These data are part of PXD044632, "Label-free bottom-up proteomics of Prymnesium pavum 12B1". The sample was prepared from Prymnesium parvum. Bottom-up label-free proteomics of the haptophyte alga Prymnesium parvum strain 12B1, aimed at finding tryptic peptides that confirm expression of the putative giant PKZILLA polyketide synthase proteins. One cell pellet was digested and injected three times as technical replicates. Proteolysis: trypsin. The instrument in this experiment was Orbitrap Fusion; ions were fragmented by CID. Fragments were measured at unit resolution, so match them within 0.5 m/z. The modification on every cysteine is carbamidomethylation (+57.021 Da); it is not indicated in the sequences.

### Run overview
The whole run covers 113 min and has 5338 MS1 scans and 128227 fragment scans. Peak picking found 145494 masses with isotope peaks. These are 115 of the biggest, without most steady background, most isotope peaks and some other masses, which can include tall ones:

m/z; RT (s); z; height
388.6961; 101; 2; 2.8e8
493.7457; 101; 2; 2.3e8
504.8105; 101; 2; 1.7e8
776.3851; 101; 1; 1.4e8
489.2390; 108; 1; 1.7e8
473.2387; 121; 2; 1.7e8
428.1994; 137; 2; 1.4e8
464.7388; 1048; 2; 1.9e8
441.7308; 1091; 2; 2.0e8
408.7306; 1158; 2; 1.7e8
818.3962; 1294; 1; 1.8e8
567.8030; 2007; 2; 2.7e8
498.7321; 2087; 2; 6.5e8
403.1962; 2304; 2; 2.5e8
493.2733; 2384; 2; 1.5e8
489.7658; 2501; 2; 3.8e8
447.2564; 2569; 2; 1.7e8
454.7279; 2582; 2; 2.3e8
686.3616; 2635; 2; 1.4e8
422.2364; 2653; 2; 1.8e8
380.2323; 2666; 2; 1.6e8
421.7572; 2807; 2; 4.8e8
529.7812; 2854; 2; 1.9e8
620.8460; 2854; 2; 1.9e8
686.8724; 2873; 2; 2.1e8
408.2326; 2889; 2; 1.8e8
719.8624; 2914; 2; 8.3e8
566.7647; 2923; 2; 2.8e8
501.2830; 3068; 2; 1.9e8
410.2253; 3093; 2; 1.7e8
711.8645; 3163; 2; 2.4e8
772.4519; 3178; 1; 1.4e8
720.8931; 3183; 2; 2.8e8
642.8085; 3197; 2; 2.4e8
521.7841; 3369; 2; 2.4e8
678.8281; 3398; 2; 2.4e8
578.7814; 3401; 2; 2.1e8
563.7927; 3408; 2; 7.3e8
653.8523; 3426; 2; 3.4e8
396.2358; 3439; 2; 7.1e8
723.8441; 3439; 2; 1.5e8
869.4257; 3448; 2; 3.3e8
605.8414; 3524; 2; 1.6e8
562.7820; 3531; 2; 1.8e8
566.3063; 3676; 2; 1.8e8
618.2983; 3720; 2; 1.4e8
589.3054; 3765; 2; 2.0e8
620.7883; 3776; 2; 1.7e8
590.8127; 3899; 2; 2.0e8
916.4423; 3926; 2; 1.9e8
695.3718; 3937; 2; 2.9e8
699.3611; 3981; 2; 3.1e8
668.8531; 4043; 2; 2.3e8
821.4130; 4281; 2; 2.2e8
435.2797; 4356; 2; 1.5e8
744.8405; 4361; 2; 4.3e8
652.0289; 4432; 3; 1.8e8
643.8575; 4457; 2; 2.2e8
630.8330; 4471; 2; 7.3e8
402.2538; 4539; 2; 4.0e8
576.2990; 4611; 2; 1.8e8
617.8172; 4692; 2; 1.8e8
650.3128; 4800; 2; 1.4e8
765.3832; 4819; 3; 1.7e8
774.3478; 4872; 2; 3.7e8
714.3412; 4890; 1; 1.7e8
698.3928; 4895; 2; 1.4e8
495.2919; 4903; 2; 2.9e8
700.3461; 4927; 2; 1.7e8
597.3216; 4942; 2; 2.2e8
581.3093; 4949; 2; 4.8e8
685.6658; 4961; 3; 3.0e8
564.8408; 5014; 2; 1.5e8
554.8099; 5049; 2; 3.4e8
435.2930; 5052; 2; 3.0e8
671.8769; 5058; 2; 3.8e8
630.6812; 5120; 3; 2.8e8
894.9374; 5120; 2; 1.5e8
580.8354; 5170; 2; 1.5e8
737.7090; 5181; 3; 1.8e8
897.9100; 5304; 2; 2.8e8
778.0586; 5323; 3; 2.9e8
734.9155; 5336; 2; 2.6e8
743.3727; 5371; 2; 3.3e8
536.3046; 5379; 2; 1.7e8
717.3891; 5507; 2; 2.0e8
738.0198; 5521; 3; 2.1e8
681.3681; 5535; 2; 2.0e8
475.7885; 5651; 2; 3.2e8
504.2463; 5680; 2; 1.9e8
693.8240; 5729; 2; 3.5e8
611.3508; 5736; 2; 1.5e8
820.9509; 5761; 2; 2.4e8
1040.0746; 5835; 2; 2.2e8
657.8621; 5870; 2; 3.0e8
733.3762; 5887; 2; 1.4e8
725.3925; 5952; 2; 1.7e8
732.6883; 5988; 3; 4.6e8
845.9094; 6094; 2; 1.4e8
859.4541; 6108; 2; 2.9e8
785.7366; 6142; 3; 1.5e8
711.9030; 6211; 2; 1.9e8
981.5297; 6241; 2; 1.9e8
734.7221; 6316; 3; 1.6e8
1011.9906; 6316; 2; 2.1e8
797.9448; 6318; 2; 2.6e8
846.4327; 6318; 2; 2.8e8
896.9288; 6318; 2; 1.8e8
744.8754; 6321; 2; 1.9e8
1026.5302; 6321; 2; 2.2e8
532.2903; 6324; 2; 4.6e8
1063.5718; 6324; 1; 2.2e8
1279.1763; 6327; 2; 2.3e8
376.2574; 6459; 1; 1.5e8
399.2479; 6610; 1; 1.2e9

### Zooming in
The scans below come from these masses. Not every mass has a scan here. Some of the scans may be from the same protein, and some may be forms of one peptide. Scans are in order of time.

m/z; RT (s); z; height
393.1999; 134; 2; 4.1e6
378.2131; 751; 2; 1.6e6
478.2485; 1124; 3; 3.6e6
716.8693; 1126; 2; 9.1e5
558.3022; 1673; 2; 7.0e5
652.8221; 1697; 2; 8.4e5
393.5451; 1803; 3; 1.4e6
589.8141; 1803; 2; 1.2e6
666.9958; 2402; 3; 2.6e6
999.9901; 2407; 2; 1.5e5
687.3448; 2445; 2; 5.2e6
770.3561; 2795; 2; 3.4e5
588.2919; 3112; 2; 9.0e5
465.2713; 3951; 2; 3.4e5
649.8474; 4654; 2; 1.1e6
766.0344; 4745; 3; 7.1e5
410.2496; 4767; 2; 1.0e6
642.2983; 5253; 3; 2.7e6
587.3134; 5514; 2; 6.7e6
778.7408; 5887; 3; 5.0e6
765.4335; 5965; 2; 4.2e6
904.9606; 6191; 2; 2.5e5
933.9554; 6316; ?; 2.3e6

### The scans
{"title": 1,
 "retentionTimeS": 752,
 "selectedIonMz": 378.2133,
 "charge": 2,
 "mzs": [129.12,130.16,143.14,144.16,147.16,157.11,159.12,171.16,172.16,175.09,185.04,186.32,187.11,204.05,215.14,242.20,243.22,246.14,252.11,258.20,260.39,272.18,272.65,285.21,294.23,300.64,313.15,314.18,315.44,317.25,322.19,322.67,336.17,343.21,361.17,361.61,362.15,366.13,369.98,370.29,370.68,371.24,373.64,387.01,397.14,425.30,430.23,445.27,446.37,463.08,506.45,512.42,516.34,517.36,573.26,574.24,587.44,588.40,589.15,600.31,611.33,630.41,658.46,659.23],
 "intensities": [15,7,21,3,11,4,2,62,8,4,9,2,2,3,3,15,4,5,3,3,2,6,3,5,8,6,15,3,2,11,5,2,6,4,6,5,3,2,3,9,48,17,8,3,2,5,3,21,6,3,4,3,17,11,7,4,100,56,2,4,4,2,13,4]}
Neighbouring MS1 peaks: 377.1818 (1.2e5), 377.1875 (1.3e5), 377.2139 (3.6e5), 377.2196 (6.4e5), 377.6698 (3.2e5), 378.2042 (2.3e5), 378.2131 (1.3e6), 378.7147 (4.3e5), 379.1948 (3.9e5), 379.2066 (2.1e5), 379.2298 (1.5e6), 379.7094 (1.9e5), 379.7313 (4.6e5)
Candidate sequences: no confident match

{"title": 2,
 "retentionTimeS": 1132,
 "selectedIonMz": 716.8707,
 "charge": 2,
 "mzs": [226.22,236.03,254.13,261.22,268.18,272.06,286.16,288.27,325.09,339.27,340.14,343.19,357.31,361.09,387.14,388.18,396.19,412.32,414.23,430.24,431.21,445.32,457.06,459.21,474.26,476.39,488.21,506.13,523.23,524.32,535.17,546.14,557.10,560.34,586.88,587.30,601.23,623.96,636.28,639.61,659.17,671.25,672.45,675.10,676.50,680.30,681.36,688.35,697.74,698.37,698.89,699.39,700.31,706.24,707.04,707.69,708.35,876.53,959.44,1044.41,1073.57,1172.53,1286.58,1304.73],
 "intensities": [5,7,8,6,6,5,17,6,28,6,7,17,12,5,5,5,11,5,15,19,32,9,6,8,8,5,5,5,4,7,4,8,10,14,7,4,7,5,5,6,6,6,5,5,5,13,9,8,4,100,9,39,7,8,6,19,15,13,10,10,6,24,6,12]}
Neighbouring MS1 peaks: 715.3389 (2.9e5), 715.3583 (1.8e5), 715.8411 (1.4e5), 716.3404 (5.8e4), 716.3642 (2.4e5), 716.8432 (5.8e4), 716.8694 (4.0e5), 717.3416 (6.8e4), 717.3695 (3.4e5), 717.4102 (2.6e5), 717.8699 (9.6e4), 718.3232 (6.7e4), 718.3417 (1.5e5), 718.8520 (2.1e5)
Candidate sequences:
  KGGAQDTSTLNVNK - 99%
Source protein: cGMP-dependent protein kinase (AB1Y20_012674, A0AB34ILH4)
Peak annotations: {"226.22": "b3-NH3", "261.22": "y2", "286.16": "a4", "343.19": "y3-NH3", "414.23": "a5", "474.26": "y4", "557.10": "b6", "560.34": "y10^2", "587.30": "y5", "671.25": "y6-NH3", "688.35": "y6", "707.69": "prec-H2O^2", "876.53": "y8", "959.44": "b10", "1073.57": "b11", "1172.53": "b12", "1304.73": "y13"}

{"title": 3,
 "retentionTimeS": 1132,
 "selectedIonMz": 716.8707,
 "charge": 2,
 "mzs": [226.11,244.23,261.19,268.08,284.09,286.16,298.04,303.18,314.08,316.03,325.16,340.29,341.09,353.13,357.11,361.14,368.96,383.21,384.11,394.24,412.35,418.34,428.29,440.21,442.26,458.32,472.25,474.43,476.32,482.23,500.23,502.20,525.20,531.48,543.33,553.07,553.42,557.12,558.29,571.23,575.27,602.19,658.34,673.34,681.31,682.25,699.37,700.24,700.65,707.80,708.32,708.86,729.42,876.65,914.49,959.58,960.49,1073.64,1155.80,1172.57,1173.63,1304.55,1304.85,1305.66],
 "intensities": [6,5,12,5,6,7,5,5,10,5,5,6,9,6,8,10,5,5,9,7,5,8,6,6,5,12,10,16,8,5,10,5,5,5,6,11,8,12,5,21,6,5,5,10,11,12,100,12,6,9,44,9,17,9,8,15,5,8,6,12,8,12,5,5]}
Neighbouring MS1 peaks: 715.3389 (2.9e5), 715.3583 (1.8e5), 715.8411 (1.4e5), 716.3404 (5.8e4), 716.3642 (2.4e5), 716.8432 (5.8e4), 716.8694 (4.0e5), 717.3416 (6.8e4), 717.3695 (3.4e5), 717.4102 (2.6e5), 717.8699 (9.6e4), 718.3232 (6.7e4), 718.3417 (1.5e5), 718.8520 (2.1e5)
Same precursor as scan 2 and at about the same time. Shared peaks include scan 2's b6, b10, b11, b12, y2, y4, y8 and y13.
Candidate sequences:
  KGGAQDTSTLNVNK - 99%
Source protein: cGMP-dependent protein kinase (AB1Y20_012674, A0AB34ILH4)
Peak annotations: {"226.11": "b3-NH3", "244.23": "y2-NH3", "261.19": "y2", "286.16": "a4", "314.08": "b4", "442.26": "b5", "474.43": "y4", "557.12": "b6", "558.29": "b6 iso1", "658.34": "b7", "708.32": "prec-H2O^2", "876.65": "y8", "959.58": "b10", "960.49": "b10 iso1", "1073.64": "b11", "1172.57": "b12", "1304.55": "y13"}

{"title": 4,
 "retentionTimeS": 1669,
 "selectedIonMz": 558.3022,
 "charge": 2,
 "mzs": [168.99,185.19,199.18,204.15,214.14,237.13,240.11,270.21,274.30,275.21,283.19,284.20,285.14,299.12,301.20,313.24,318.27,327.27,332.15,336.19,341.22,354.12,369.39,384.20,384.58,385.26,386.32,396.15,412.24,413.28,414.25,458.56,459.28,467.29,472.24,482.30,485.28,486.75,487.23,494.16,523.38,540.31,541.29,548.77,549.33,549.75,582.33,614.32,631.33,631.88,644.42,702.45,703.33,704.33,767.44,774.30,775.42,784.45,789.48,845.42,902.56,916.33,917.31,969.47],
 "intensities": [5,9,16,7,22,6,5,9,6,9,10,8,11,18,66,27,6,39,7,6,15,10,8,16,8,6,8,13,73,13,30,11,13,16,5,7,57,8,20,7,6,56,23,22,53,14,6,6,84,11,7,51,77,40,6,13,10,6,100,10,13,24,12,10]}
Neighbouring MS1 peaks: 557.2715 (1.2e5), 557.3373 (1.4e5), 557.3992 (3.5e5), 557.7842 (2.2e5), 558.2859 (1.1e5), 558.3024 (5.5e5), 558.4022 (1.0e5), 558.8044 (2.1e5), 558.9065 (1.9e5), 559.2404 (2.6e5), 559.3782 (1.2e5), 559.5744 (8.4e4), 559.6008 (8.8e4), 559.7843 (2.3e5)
Candidate sequences:
  AAALSAPTTGQK - 99%
Source protein: THO complex subunit 1 (AB1Y20_018835, A0AB34JRH6)
Peak annotations: {"214.14": "b3", "275.21": "y2", "327.27": "b4", "332.15": "y3", "386.32": "a5 or y8-H2O^2", "396.15": "b5-H2O", "414.25": "b5", "467.29": "b6-H2O", "485.28": "b6", "487.23": "y10^2", "549.33": "prec-H2O^2", "582.33": "b7", "614.32": "y6-NH3", "631.33": "y6", "702.45": "y7", "767.44": "b9-NH3", "784.45": "b9", "789.48": "y8", "902.56": "y9", "969.47": "b11"}

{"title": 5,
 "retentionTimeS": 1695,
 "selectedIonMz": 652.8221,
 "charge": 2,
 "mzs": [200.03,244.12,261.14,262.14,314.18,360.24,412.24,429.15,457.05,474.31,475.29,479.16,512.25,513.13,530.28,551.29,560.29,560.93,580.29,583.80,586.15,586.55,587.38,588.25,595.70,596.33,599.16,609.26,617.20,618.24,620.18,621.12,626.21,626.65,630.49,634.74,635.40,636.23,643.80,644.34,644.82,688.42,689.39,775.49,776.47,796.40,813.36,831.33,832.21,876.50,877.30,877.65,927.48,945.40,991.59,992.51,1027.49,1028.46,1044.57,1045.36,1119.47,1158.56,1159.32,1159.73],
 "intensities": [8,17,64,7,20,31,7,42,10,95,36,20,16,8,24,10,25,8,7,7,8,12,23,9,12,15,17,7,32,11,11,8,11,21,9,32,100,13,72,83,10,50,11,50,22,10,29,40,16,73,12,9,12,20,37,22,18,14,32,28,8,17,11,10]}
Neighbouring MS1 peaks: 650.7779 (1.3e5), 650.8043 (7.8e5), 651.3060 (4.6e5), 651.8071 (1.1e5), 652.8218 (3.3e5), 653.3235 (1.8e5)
Relative to scan 2, this peptide measures about 128.10 Da lighter. Shared peaks include that scan's y2, y4, y5, y6, y8 and y10^2. Shifted by that mass: that scan's b6 to 429.15 (b5 here), b10 to 831.33 (b9 here), b11 to 945.40 (b10 here), b12 to 1044.57 (b11 here).
Candidate sequences:
  GGAQDTSTLNVNK - 99%
Source protein: cGMP-dependent protein kinase (AB1Y20_012674, A0AB34ILH4)
Peak annotations: {"244.12": "y2-NH3", "261.14": "y2", "314.18": "b4", "360.24": "y3", "412.24": "b5-NH3", "429.15": "b5", "474.31": "y4", "475.29": "y4 iso1", "512.25": "b6-H2O", "530.28": "b6", "560.29": "y10^2", "587.38": "y5", "588.25": "y5 iso1", "617.20": "b7", "618.24": "b7 iso1", "643.80": "prec-H2O^2", "688.42": "y6", "689.39": "y6 iso1", "775.49": "y7", "776.47": "y7 iso1", "813.36": "b9-H2O", "831.33": "b9", "832.21": "b9 iso1", "876.50": "y8", "927.48": "b10-H2O", "945.40": "b10", "991.59": "y9", "992.51": "y9 iso1", "1027.49": "b11-NH3", "1028.46": "b11-NH3 iso1", "1044.57": "b11", "1119.47": "y10", "1158.56": "b12"}

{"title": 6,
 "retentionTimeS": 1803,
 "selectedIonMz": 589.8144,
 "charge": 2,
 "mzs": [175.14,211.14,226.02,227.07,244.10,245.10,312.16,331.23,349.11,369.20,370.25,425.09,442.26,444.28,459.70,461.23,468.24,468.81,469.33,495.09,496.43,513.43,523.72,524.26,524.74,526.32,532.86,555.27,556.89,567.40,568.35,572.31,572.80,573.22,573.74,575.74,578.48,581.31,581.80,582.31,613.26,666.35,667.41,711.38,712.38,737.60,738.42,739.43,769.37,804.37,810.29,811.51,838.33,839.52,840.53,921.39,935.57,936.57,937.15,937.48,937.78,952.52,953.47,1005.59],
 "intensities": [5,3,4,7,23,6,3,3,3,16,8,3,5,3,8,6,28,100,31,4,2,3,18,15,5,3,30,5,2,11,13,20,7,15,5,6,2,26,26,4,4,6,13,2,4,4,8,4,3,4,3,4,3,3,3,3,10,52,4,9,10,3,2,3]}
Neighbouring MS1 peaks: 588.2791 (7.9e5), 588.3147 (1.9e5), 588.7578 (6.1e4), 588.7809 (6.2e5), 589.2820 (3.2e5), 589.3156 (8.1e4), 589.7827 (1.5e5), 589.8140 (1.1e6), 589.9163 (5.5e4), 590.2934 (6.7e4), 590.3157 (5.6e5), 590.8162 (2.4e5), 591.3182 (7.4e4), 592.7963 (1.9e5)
Candidate sequences:
  DQPTAVVVGHR - 99%
Source protein: cGMP-dependent protein kinase (AB1Y20_012674, A0AB34ILH4)
Peak annotations: {"175.14": "y1", "226.02": "b2-H2O", "227.07": "b2-NH3", "244.10": "b2", "312.16": "y2", "369.20": "y3", "425.09": "b4-NH3", "442.26": "b4", "468.24": "y4", "567.40": "y5", "581.80": "prec-NH3^2", "666.35": "y6", "711.38": "b7", "737.60": "y7", "935.57": "y9"}

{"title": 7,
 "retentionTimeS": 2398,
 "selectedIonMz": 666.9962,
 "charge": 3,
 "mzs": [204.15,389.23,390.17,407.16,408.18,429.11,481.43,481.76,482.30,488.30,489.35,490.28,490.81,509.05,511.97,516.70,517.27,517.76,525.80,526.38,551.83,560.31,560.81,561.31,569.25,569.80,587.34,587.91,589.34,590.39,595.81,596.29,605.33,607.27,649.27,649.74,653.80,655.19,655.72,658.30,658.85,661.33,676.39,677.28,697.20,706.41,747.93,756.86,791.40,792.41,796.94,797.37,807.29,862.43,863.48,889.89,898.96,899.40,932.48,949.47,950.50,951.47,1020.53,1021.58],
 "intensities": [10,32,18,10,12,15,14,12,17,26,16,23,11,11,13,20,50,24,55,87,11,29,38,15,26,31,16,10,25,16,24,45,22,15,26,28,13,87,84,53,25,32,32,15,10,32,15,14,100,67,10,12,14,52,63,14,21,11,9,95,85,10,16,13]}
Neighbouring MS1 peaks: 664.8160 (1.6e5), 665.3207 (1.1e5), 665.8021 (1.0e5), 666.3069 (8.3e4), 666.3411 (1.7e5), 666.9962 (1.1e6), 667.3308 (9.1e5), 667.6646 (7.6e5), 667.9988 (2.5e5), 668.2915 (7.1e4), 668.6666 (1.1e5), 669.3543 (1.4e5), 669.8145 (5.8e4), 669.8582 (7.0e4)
Candidate sequences:
  QTTAHALQQASADSTVNAGK - 90%
Source protein: cGMP-dependent protein kinase (AB1Y20_012674, A0AB34ILH4)
Peak annotations: {"204.15": "y2", "389.23": "y4", "488.30": "y5", "490.28": "b9^2", "525.80": "b10^2", "560.31": "b11-H2O^2", "569.25": "b11^2", "589.34": "y6", "595.81": "b12-H2O^2", "661.33": "prec-H2O^3", "676.39": "y7", "677.28": "y7 iso1", "791.40": "y8", "796.94": "b16-H2O^2", "862.43": "y9", "932.48": "y10-NH3", "949.47": "y10", "1020.53": "y11", "1021.58": "y11 iso1"}

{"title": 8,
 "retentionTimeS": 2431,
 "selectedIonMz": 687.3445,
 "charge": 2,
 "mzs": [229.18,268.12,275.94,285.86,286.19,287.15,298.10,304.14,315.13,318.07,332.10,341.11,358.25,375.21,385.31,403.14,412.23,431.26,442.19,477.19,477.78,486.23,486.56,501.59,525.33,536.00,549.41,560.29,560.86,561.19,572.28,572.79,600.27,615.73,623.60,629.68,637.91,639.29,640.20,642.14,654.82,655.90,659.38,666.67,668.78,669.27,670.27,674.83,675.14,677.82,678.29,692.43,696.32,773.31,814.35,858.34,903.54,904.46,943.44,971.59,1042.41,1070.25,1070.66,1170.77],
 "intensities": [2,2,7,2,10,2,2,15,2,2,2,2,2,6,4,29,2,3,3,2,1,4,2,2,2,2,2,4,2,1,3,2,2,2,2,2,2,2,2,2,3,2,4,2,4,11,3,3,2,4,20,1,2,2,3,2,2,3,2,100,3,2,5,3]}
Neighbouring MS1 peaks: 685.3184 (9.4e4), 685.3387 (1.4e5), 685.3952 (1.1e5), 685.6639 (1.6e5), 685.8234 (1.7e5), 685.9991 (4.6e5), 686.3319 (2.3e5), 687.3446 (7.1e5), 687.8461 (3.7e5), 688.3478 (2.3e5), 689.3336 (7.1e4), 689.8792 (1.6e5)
Candidate sequences:
  SSEVPNTVEVQGK - 99%
Source protein: cGMP-dependent protein kinase (AB1Y20_012674, A0AB34ILH4)
Peak annotations: {"286.19": "b3-H2O", "304.14": "b3", "332.10": "y3", "375.21": "a4", "385.31": "b4-H2O", "403.14": "b4", "431.26": "y4", "486.23": "y9^2", "560.29": "y5", "600.27": "y11^2", "659.38": "y6", "678.29": "prec-H2O^2", "814.35": "b8", "943.44": "b9", "971.59": "y9", "1042.41": "b10", "1070.66": "y10"}

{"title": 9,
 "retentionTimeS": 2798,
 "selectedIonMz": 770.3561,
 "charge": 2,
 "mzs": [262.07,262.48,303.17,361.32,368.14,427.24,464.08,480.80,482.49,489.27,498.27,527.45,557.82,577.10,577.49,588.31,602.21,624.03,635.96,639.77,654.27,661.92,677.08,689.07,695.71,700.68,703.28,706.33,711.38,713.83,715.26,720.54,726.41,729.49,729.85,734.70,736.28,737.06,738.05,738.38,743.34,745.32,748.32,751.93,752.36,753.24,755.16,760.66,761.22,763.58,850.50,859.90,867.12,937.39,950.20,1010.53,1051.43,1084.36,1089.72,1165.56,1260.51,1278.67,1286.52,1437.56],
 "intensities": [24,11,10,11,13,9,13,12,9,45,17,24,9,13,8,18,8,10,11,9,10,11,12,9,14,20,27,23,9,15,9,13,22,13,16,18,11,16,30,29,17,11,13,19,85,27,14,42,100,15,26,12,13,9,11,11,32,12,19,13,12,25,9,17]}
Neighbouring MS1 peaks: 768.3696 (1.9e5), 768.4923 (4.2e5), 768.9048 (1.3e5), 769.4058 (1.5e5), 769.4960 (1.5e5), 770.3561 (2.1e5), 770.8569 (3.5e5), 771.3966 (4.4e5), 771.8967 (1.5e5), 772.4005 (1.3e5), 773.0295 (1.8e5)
Candidate sequences:
  ISNM[Oxidation]EVM[Oxidation]DVQVSR - 99%
Source protein: Transglutaminase-like domain-containing protein (AB1Y20_016598, A0AB34IC40)
Peak annotations: {"262.07": "y2", "361.32": "y3", "489.27": "y4", "588.31": "y5", "703.28": "y6", "713.83": "y12^2", "761.22": "prec-H2O^2", "850.50": "y7", "1051.43": "b9", "1260.51": "b11-H2O", "1278.67": "b11"}

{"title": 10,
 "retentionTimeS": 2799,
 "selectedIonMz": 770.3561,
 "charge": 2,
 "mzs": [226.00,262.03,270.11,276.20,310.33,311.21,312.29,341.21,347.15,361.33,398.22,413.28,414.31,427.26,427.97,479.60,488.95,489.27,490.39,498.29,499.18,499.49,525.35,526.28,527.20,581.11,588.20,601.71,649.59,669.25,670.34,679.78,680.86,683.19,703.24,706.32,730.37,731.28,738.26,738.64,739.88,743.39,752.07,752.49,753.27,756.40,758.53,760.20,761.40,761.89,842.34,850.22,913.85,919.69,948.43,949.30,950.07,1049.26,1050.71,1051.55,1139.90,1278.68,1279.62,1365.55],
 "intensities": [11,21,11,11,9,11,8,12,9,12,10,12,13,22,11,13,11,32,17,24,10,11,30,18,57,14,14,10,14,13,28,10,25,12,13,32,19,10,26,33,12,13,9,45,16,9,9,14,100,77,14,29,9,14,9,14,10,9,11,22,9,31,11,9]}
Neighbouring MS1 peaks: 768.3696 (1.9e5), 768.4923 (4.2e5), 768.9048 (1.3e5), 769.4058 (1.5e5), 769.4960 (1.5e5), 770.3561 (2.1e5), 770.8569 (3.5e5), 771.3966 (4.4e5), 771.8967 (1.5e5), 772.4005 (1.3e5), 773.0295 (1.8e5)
The same precursor as scan 9 and at about the same time. Shared peaks include scan 9's b9, b11, y2, y3, y4, y5, y6 and y7.
Candidate sequences:
  ISNM[Oxidation]EVM[Oxidation]DVQVSR - 99%
Source protein: Transglutaminase-like domain-containing protein (AB1Y20_016598, A0AB34IC40)
Peak annotations: {"262.03": "y2", "361.33": "y3", "489.27": "y4", "588.20": "y5", "670.34": "y11^2", "703.24": "y6", "761.40": "prec-H2O^2", "850.22": "y7", "949.30": "y8", "1051.55": "b9", "1278.68": "b11", "1279.62": "b11 iso1", "1365.55": "b12"}

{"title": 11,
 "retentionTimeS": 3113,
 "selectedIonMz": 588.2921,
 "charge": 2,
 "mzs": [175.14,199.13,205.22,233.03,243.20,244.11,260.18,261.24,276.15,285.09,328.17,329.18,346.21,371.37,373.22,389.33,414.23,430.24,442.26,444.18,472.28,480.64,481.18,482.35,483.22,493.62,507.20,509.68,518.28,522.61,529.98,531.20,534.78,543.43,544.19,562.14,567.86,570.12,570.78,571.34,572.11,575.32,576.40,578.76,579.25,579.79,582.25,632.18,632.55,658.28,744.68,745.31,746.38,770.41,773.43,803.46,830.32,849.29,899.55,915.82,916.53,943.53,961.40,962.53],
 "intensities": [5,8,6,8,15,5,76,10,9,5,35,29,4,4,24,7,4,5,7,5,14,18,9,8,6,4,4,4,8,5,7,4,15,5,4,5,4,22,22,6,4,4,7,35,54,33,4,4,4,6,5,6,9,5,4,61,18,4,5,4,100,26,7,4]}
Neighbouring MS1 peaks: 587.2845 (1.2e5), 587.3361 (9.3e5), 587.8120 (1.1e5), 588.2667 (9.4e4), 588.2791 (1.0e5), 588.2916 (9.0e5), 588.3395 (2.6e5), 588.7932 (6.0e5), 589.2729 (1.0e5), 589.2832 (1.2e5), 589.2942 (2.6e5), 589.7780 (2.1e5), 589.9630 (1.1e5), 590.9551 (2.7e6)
Candidate sequences:
  MQLGNNELTR - 99%
Source protein: THO complex subunit 1 (AB1Y20_018835, A0AB34JRH6)
Peak annotations: {"175.14": "y1", "243.20": "b2-NH3", "260.18": "b2", "276.15": "y2", "373.22": "b3", "389.33": "y3", "430.24": "b4", "518.28": "y4", "579.25": "prec-H2O^2", "658.28": "b6", "746.38": "y6", "770.41": "b7-NH3", "803.46": "y7", "899.55": "y8-NH3", "916.53": "y8"}

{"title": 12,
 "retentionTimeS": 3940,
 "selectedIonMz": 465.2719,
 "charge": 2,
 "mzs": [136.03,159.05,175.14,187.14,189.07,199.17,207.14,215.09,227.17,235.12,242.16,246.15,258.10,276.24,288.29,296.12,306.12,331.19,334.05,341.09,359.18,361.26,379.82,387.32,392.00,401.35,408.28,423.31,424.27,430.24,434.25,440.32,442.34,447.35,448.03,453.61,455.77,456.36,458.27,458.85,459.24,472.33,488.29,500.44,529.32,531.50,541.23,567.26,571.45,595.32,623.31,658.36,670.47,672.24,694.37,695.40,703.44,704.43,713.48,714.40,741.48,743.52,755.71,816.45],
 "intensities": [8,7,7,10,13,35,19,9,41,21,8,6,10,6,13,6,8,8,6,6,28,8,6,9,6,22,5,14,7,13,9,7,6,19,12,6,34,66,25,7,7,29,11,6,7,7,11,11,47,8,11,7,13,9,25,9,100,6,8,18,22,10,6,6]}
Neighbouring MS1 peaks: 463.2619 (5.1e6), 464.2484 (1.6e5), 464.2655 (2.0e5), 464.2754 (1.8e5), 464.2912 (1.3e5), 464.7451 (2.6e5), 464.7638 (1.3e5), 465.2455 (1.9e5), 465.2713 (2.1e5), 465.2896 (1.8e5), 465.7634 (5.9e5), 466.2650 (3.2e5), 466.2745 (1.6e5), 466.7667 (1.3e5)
Candidate sequences:
  DAATALVLR - 95%
Source protein: Tubulin-specific chaperone D (AB1Y20_020678, A0AB34JU53)
Peak annotations: {"159.05": "a2", "175.14": "y1", "187.14": "b2", "258.10": "b3", "288.29": "y2", "331.19": "a4", "341.09": "b4-H2O", "359.18": "b4", "387.32": "y3", "430.24": "b5", "456.36": "prec-H2O^2", "500.44": "y4", "571.45": "y5", "672.24": "y6", "743.52": "y7"}

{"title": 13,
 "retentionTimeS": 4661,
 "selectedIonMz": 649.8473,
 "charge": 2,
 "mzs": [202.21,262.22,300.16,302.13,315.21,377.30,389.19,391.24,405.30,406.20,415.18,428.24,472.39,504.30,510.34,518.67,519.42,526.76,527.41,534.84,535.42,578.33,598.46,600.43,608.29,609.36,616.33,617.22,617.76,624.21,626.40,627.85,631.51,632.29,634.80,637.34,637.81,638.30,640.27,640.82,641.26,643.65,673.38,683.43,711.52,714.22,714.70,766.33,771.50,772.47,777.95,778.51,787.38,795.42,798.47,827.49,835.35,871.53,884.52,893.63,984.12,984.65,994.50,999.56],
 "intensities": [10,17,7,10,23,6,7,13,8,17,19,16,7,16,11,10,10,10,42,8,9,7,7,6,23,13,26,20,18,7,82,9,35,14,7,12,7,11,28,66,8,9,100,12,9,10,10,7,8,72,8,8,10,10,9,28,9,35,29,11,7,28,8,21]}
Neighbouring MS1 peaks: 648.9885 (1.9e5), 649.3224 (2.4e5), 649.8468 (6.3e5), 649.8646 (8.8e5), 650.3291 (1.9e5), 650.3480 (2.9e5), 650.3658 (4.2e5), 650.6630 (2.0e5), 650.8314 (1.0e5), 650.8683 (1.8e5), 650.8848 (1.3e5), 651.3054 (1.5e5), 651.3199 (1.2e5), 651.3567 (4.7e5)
Candidate sequences:
  IGEDGPILLESR - 99%
Source protein: DUF427 domain-containing protein (AB1Y20_008069, A0AB34IVK2)
Peak annotations: {"262.22": "y2", "300.16": "b3", "391.24": "y3", "405.30": "y7-H2O^2", "415.18": "b4", "472.39": "b5", "504.30": "y4", "600.43": "y5-NH3", "640.82": "prec-H2O^2", "795.42": "b8", "827.49": "y7", "884.52": "y8", "999.56": "y9"}

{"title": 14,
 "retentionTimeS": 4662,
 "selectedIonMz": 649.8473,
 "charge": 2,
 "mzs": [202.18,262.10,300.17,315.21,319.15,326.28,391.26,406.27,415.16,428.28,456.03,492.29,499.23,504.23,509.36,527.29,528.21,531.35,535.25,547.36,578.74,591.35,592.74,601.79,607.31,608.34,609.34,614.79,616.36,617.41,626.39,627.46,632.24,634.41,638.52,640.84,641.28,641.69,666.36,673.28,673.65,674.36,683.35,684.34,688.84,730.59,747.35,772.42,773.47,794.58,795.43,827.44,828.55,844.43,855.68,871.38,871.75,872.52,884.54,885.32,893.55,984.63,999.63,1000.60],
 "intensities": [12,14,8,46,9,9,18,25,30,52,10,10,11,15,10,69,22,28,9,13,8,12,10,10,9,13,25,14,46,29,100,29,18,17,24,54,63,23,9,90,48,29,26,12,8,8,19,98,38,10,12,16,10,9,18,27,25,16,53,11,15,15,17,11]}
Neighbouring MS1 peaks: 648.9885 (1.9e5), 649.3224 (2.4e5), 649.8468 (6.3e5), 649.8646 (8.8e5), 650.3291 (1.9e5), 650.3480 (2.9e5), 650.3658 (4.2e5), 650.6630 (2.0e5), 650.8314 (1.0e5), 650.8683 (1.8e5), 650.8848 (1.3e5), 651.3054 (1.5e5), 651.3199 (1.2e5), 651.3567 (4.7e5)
The same precursor as scan 13 and at about the same time. Recurring here: that scan's b4, b8, y2, y3, y4, y7, y8 and y9.
Candidate sequences:
  IGEDGPILLESR - 99%
Source protein: DUF427 domain-containing protein (AB1Y20_008069, A0AB34IVK2)
Peak annotations: {"262.10": "y2", "300.17": "b3", "391.26": "y3", "415.16": "b4", "504.23": "y4", "641.28": "prec-H2O^2", "730.59": "y6", "795.43": "b8", "827.44": "y7", "828.55": "y7 iso1", "884.54": "y8", "999.63": "y9", "1000.60": "y9 iso1"}

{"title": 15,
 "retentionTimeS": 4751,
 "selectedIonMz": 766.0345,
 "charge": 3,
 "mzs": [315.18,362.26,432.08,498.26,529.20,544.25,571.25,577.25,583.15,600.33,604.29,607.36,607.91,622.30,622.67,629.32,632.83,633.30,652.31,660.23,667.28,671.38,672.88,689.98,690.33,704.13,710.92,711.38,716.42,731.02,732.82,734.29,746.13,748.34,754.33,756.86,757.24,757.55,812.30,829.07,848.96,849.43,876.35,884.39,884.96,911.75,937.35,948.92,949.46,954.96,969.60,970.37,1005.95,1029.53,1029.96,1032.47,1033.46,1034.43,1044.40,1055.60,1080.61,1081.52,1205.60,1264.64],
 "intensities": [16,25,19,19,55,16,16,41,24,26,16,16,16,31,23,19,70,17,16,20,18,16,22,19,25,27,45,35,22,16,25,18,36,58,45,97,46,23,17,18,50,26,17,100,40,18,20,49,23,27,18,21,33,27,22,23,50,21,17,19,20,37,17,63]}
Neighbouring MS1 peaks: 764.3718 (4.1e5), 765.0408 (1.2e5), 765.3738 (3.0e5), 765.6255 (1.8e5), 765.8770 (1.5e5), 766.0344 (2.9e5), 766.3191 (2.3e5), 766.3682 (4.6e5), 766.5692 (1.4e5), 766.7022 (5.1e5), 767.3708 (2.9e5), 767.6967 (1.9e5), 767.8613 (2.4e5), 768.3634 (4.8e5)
Candidate sequences:
  ADVNEAYLRPLGGQTQCEFK - 99%
Source protein: DUF427 domain-containing protein (AB1Y20_008069, A0AB34IVK2)
Peak annotations: {"529.20": "b5", "600.33": "b6", "622.30": "b11^2", "632.83": "y11^2", "710.92": "y12^2", "711.38": "y5", "812.30": "y6", "848.96": "y14^2", "876.35": "b8", "884.39": "y15^2", "937.35": "b17^2", "948.92": "y16^2", "1005.95": "y17^2", "1032.47": "b9", "1055.60": "y18^2", "1264.64": "y11"}

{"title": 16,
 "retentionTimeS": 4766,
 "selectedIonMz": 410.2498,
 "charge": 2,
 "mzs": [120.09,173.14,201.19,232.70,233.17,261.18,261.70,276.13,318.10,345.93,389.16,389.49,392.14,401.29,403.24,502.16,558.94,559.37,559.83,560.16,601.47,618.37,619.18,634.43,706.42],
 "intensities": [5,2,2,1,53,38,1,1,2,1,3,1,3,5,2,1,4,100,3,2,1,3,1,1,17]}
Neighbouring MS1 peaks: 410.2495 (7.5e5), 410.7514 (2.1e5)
Candidate sequences:
  LFGLIEK - 99%
Source protein: THO complex subunit 1 (AB1Y20_018835, A0AB34JRH6)
Peak annotations: {"120.09": "imm F", "233.17": "a2", "261.18": "b2", "389.16": "y3", "401.29": "prec-H2O^2", "559.37": "y5", "706.42": "y6"}

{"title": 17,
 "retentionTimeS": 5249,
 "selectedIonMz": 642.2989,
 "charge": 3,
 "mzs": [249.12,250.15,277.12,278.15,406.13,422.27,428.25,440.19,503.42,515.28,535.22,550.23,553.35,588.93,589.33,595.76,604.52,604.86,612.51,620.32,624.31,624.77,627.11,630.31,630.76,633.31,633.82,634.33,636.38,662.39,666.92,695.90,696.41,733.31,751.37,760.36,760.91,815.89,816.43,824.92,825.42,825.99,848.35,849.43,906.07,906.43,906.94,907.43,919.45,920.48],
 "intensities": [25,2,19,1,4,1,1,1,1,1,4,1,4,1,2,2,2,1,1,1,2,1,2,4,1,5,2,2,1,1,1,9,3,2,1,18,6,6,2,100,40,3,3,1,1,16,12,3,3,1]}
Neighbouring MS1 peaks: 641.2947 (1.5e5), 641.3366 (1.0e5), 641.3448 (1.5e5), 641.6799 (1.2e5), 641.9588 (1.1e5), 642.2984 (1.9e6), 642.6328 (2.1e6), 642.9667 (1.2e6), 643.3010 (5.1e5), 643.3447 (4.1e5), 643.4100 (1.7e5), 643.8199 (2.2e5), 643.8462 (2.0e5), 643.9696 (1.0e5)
Candidate sequences:
  IYEEVDSAVADAFSSHGK - 99%
Source protein: cGMP-dependent protein kinase (AB1Y20_012674, A0AB34ILH4)
Peak annotations: {"249.12": "a2", "277.12": "b2", "406.13": "b3", "535.22": "b4", "695.90": "y14^2", "760.36": "y15^2", "815.89": "y16-H2O^2", "824.92": "y16^2", "848.35": "y8", "849.43": "y8 iso1", "906.43": "y17^2", "919.45": "y9", "920.48": "y9 iso1"}

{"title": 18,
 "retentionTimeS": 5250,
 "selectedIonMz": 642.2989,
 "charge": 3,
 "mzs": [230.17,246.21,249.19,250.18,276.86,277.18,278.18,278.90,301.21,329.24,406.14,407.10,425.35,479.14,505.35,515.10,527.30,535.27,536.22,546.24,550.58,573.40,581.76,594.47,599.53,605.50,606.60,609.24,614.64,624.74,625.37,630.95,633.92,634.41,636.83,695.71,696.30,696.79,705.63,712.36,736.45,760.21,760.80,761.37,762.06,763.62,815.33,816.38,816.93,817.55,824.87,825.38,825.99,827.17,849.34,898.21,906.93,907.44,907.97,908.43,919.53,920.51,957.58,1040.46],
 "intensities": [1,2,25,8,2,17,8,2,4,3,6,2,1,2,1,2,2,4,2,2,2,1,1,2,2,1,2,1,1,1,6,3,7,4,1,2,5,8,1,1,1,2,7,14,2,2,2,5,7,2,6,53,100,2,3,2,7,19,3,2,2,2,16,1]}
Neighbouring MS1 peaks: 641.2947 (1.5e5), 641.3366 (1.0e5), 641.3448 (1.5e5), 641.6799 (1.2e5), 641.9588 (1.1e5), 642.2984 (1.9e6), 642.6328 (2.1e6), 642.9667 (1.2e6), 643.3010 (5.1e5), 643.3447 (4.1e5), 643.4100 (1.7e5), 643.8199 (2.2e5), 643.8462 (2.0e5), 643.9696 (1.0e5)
The same precursor as scan 17 and at about the same time. The peaks in common include that scan's b2, b3, b4, y9 and y16^2.
Candidate sequences:
  IYEEVDSAVADAFSSHGK - 90%
Source protein: cGMP-dependent protein kinase (AB1Y20_012674, A0AB34ILH4)
Peak annotations: {"249.19": "a2", "277.18": "b2", "406.14": "b3", "407.10": "b3 iso1", "515.10": "y5", "535.27": "b4", "536.22": "b4 iso1", "634.41": "b5", "824.87": "y16^2", "907.44": "b8", "919.53": "y9"}

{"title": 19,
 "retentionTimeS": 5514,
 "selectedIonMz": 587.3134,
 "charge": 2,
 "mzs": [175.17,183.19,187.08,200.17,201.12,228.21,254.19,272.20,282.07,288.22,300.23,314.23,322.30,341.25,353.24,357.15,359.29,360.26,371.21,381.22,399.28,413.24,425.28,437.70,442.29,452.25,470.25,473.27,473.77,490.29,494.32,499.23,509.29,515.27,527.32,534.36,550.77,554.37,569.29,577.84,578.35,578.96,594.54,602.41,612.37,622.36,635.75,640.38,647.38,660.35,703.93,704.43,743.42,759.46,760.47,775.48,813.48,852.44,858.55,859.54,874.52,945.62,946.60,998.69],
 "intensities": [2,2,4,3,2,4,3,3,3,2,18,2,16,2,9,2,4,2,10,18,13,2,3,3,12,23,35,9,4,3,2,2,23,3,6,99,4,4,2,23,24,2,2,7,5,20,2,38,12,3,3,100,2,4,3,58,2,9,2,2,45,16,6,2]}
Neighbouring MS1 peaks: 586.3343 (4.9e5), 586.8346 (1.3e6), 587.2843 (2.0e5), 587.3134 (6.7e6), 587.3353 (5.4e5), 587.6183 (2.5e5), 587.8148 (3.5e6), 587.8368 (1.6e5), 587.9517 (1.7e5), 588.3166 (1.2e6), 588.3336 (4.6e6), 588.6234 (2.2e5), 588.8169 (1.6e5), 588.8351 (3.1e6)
Candidate sequences:
  EGIVAGLPDFR - 99%
Source protein: cGMP-dependent protein kinase (AB1Y20_012674, A0AB34ILH4)
Peak annotations: {"175.17": "y1", "187.08": "b2", "272.20": "a3", "300.23": "b3", "322.30": "y2", "371.21": "a4", "381.22": "b4-H2O", "399.28": "b4", "437.70": "y8^2", "442.29": "a5", "452.25": "b5-H2O", "470.25": "b5", "494.32": "y9^2", "509.29": "b6-H2O", "527.32": "b6", "534.36": "y4", "578.35": "prec-H2O^2", "612.37": "a7", "622.36": "b7-H2O", "640.38": "b7", "647.38": "y5", "704.43": "y6", "775.48": "y7", "852.44": "b9", "874.52": "y8"}

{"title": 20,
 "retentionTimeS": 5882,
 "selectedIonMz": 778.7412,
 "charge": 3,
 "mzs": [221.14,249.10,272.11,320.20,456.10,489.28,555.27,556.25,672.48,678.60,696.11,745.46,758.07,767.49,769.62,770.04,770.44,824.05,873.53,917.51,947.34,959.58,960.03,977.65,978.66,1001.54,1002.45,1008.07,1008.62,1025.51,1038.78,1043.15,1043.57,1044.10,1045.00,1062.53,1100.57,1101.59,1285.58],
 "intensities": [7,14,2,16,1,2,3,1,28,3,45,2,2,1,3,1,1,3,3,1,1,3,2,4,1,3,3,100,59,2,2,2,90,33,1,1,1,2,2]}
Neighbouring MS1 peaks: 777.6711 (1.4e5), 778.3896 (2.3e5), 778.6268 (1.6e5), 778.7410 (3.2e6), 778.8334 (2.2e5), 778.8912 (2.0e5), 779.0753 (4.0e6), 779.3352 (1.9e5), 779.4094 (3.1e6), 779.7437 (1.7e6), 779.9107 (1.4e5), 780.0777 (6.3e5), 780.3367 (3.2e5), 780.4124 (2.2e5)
Candidate sequences:
  TFAPGDVLIEEGKPSDAALYIK - 90%
Source protein: cGMP-dependent protein kinase (AB1Y20_012674, A0AB34ILH4)
Peak annotations: {"221.14": "a2", "249.10": "b2", "320.20": "b3", "672.48": "y19^3", "678.60": "y6", "696.11": "y20^3", "824.05": "y15^2", "873.53": "y16^2", "977.65": "y9", "978.66": "y9 iso1", "1008.07": "y19^2", "1043.57": "b10 or y20^2"}

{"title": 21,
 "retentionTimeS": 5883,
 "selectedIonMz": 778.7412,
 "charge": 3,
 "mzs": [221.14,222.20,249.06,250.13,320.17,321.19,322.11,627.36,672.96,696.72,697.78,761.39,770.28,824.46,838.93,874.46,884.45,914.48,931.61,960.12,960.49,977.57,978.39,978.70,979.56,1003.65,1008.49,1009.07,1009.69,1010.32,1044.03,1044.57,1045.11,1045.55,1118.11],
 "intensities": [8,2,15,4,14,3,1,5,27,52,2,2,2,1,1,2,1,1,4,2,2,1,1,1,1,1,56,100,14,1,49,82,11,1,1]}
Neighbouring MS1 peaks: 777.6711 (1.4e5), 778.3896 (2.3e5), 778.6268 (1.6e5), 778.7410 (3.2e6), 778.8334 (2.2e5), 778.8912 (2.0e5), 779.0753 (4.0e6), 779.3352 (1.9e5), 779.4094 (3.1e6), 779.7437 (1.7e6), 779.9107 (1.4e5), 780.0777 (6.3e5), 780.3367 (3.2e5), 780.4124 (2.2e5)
Same precursor as scan 20 and at about the same time. Recurring here: scan 20's b2, b3, y9 and y19^2.
Candidate sequences:
  TFAPGDVLIEEGKPSDAALYIK - 60%
Source protein: cGMP-dependent protein kinase (AB1Y20_012674, A0AB34ILH4), if the peptide is right
Peak annotations: {"221.14": "a2", "249.06": "b2", "320.17": "b3", "914.48": "b9", "977.57": "y9", "1008.49": "y19^2", "1044.03": "y20^2"}

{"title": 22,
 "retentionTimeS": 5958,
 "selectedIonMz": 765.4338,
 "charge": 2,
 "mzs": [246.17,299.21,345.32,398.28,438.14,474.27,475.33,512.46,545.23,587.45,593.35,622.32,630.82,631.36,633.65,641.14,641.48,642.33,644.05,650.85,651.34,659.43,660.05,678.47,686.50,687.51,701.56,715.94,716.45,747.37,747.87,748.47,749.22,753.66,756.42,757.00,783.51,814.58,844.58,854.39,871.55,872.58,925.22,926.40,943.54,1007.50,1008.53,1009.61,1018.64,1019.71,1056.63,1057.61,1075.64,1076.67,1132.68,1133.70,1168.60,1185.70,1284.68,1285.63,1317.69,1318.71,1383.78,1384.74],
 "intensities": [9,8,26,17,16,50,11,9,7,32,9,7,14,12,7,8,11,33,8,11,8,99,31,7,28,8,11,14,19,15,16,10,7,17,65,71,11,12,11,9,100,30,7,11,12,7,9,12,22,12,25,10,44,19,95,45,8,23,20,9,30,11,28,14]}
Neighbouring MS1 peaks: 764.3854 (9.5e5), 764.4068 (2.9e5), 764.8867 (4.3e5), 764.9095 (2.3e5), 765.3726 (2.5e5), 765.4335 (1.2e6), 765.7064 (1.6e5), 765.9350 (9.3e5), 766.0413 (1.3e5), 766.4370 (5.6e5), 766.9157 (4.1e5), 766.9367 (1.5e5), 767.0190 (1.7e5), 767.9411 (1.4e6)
Candidate sequences:
  VLGQGGFGQVLEVVK - 99%
Source protein: cGMP-dependent protein kinase (AB1Y20_012674, A0AB34ILH4)
Peak annotations: {"246.17": "y2", "345.32": "y3", "398.28": "b4", "474.27": "y4", "475.33": "y4 iso1", "512.46": "b6", "587.45": "y5", "630.82": "y12^2", "641.48": "b7-H2O", "642.33": "b7-NH3", "659.43": "b7", "686.50": "y6", "687.51": "y6 iso1", "715.94": "y14^2", "716.45": "b8", "756.42": "prec-H2O^2", "814.58": "y7", "844.58": "b9", "871.55": "y8", "872.58": "y8 iso1", "943.54": "b10", "1018.64": "y9", "1019.71": "y9 iso1", "1056.63": "b11", "1075.64": "y10", "1076.67": "y10 iso1", "1132.68": "y11", "1133.70": "y11 iso1", "1168.60": "b12-NH3", "1185.70": "b12", "1284.68": "b13", "1285.63": "b13 iso1", "1317.69": "y13", "1318.71": "y13 iso1", "1383.78": "b14", "1384.74": "b14 iso1"}

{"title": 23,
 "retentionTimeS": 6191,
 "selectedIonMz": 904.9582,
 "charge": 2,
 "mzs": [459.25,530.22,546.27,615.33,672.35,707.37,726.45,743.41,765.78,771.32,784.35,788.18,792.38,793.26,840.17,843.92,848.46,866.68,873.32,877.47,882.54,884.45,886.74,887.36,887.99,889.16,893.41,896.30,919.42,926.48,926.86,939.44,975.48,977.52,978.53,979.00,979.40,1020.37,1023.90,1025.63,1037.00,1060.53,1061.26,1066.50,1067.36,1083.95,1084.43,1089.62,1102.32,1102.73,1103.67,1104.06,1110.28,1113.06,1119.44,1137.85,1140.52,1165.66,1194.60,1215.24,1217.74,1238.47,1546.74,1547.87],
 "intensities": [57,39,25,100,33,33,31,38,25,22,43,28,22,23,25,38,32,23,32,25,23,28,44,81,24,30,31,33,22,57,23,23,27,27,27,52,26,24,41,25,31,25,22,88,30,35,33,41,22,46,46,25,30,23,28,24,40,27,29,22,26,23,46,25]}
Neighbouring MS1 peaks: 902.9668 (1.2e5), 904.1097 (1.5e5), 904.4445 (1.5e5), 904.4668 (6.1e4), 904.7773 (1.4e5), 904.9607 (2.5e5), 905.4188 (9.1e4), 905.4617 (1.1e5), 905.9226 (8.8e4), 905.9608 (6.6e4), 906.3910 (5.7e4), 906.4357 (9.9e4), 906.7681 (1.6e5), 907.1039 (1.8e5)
Candidate sequences: not identified

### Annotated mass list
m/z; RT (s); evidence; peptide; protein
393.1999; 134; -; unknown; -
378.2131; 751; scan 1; unknown; -
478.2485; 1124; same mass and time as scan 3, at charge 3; KGGAQDTSTLNVNK; cGMP-dependent protein kinase (A0AB34ILH4)
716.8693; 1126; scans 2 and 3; KGGAQDTSTLNVNK; cGMP-dependent protein kinase (A0AB34ILH4)
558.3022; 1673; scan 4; AAALSAPTTGQK; THO complex subunit 1 (A0AB34JRH6)
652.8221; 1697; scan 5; GGAQDTSTLNVNK; cGMP-dependent protein kinase (A0AB34ILH4)
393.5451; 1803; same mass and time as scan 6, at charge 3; DQPTAVVVGHR; cGMP-dependent protein kinase (A0AB34ILH4)
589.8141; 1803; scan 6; DQPTAVVVGHR; cGMP-dependent protein kinase (A0AB34ILH4)
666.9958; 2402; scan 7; QTTAHALQQASADSTVNAGK; cGMP-dependent protein kinase (A0AB34ILH4)
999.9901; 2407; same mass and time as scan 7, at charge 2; QTTAHALQQASADSTVNAGK; cGMP-dependent protein kinase (A0AB34ILH4)
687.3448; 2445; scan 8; SSEVPNTVEVQGK; cGMP-dependent protein kinase (A0AB34ILH4)
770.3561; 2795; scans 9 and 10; ISNM[Oxidation]EVM[Oxidation]DVQVSR; Transglutaminase-like domain-containing protein (A0AB34IC40)
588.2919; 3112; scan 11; MQLGNNELTR; THO complex subunit 1 (A0AB34JRH6)
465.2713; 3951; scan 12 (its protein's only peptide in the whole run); DAATALVLR; Tubulin-specific chaperone D (A0AB34JU53) (rests on one peptide)
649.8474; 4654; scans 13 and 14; IGEDGPILLESR; DUF427 domain-containing protein (A0AB34IVK2)
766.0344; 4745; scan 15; ADVNEAYLRPLGGQTQCEFK; DUF427 domain-containing protein (A0AB34IVK2)
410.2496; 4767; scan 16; LFGLIEK; THO complex subunit 1 (A0AB34JRH6)
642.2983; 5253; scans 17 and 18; IYEEVDSAVADAFSSHGK; cGMP-dependent protein kinase (A0AB34ILH4)
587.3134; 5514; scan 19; EGIVAGLPDFR; cGMP-dependent protein kinase (A0AB34ILH4)
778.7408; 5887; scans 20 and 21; TFAPGDVLIEEGKPSDAALYIK; cGMP-dependent protein kinase (A0AB34ILH4)
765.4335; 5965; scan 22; VLGQGGFGQVLEVVK; cGMP-dependent protein kinase (A0AB34ILH4)
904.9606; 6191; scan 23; unknown; -
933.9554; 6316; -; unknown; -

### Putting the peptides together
- Scans 2, 3, 5, 6, 7, 8, 17, 18, 19, 20 and 22: 9 peptides of cGMP-dependent protein kinase (AB1Y20_012674, A0AB34ILH4). These scans cover residues 125-146, 250-263, 334-346, 371-408, 475-485, 718-728 and 732-746 of its 1065 residues. Scan 21 may belong here too.
- Scans 4, 11 and 16: 3 peptides of THO complex subunit 1 (AB1Y20_018835, A0AB34JRH6). These scans cover residues 128-134, 428-439 and 452-461 of its 562 residues.
- Scans 13, 14 and 15: 2 peptides of DUF427 domain-containing protein (AB1Y20_008069, A0AB34IVK2). These scans cover residues 56-67 and 86-105 of its 193 residues.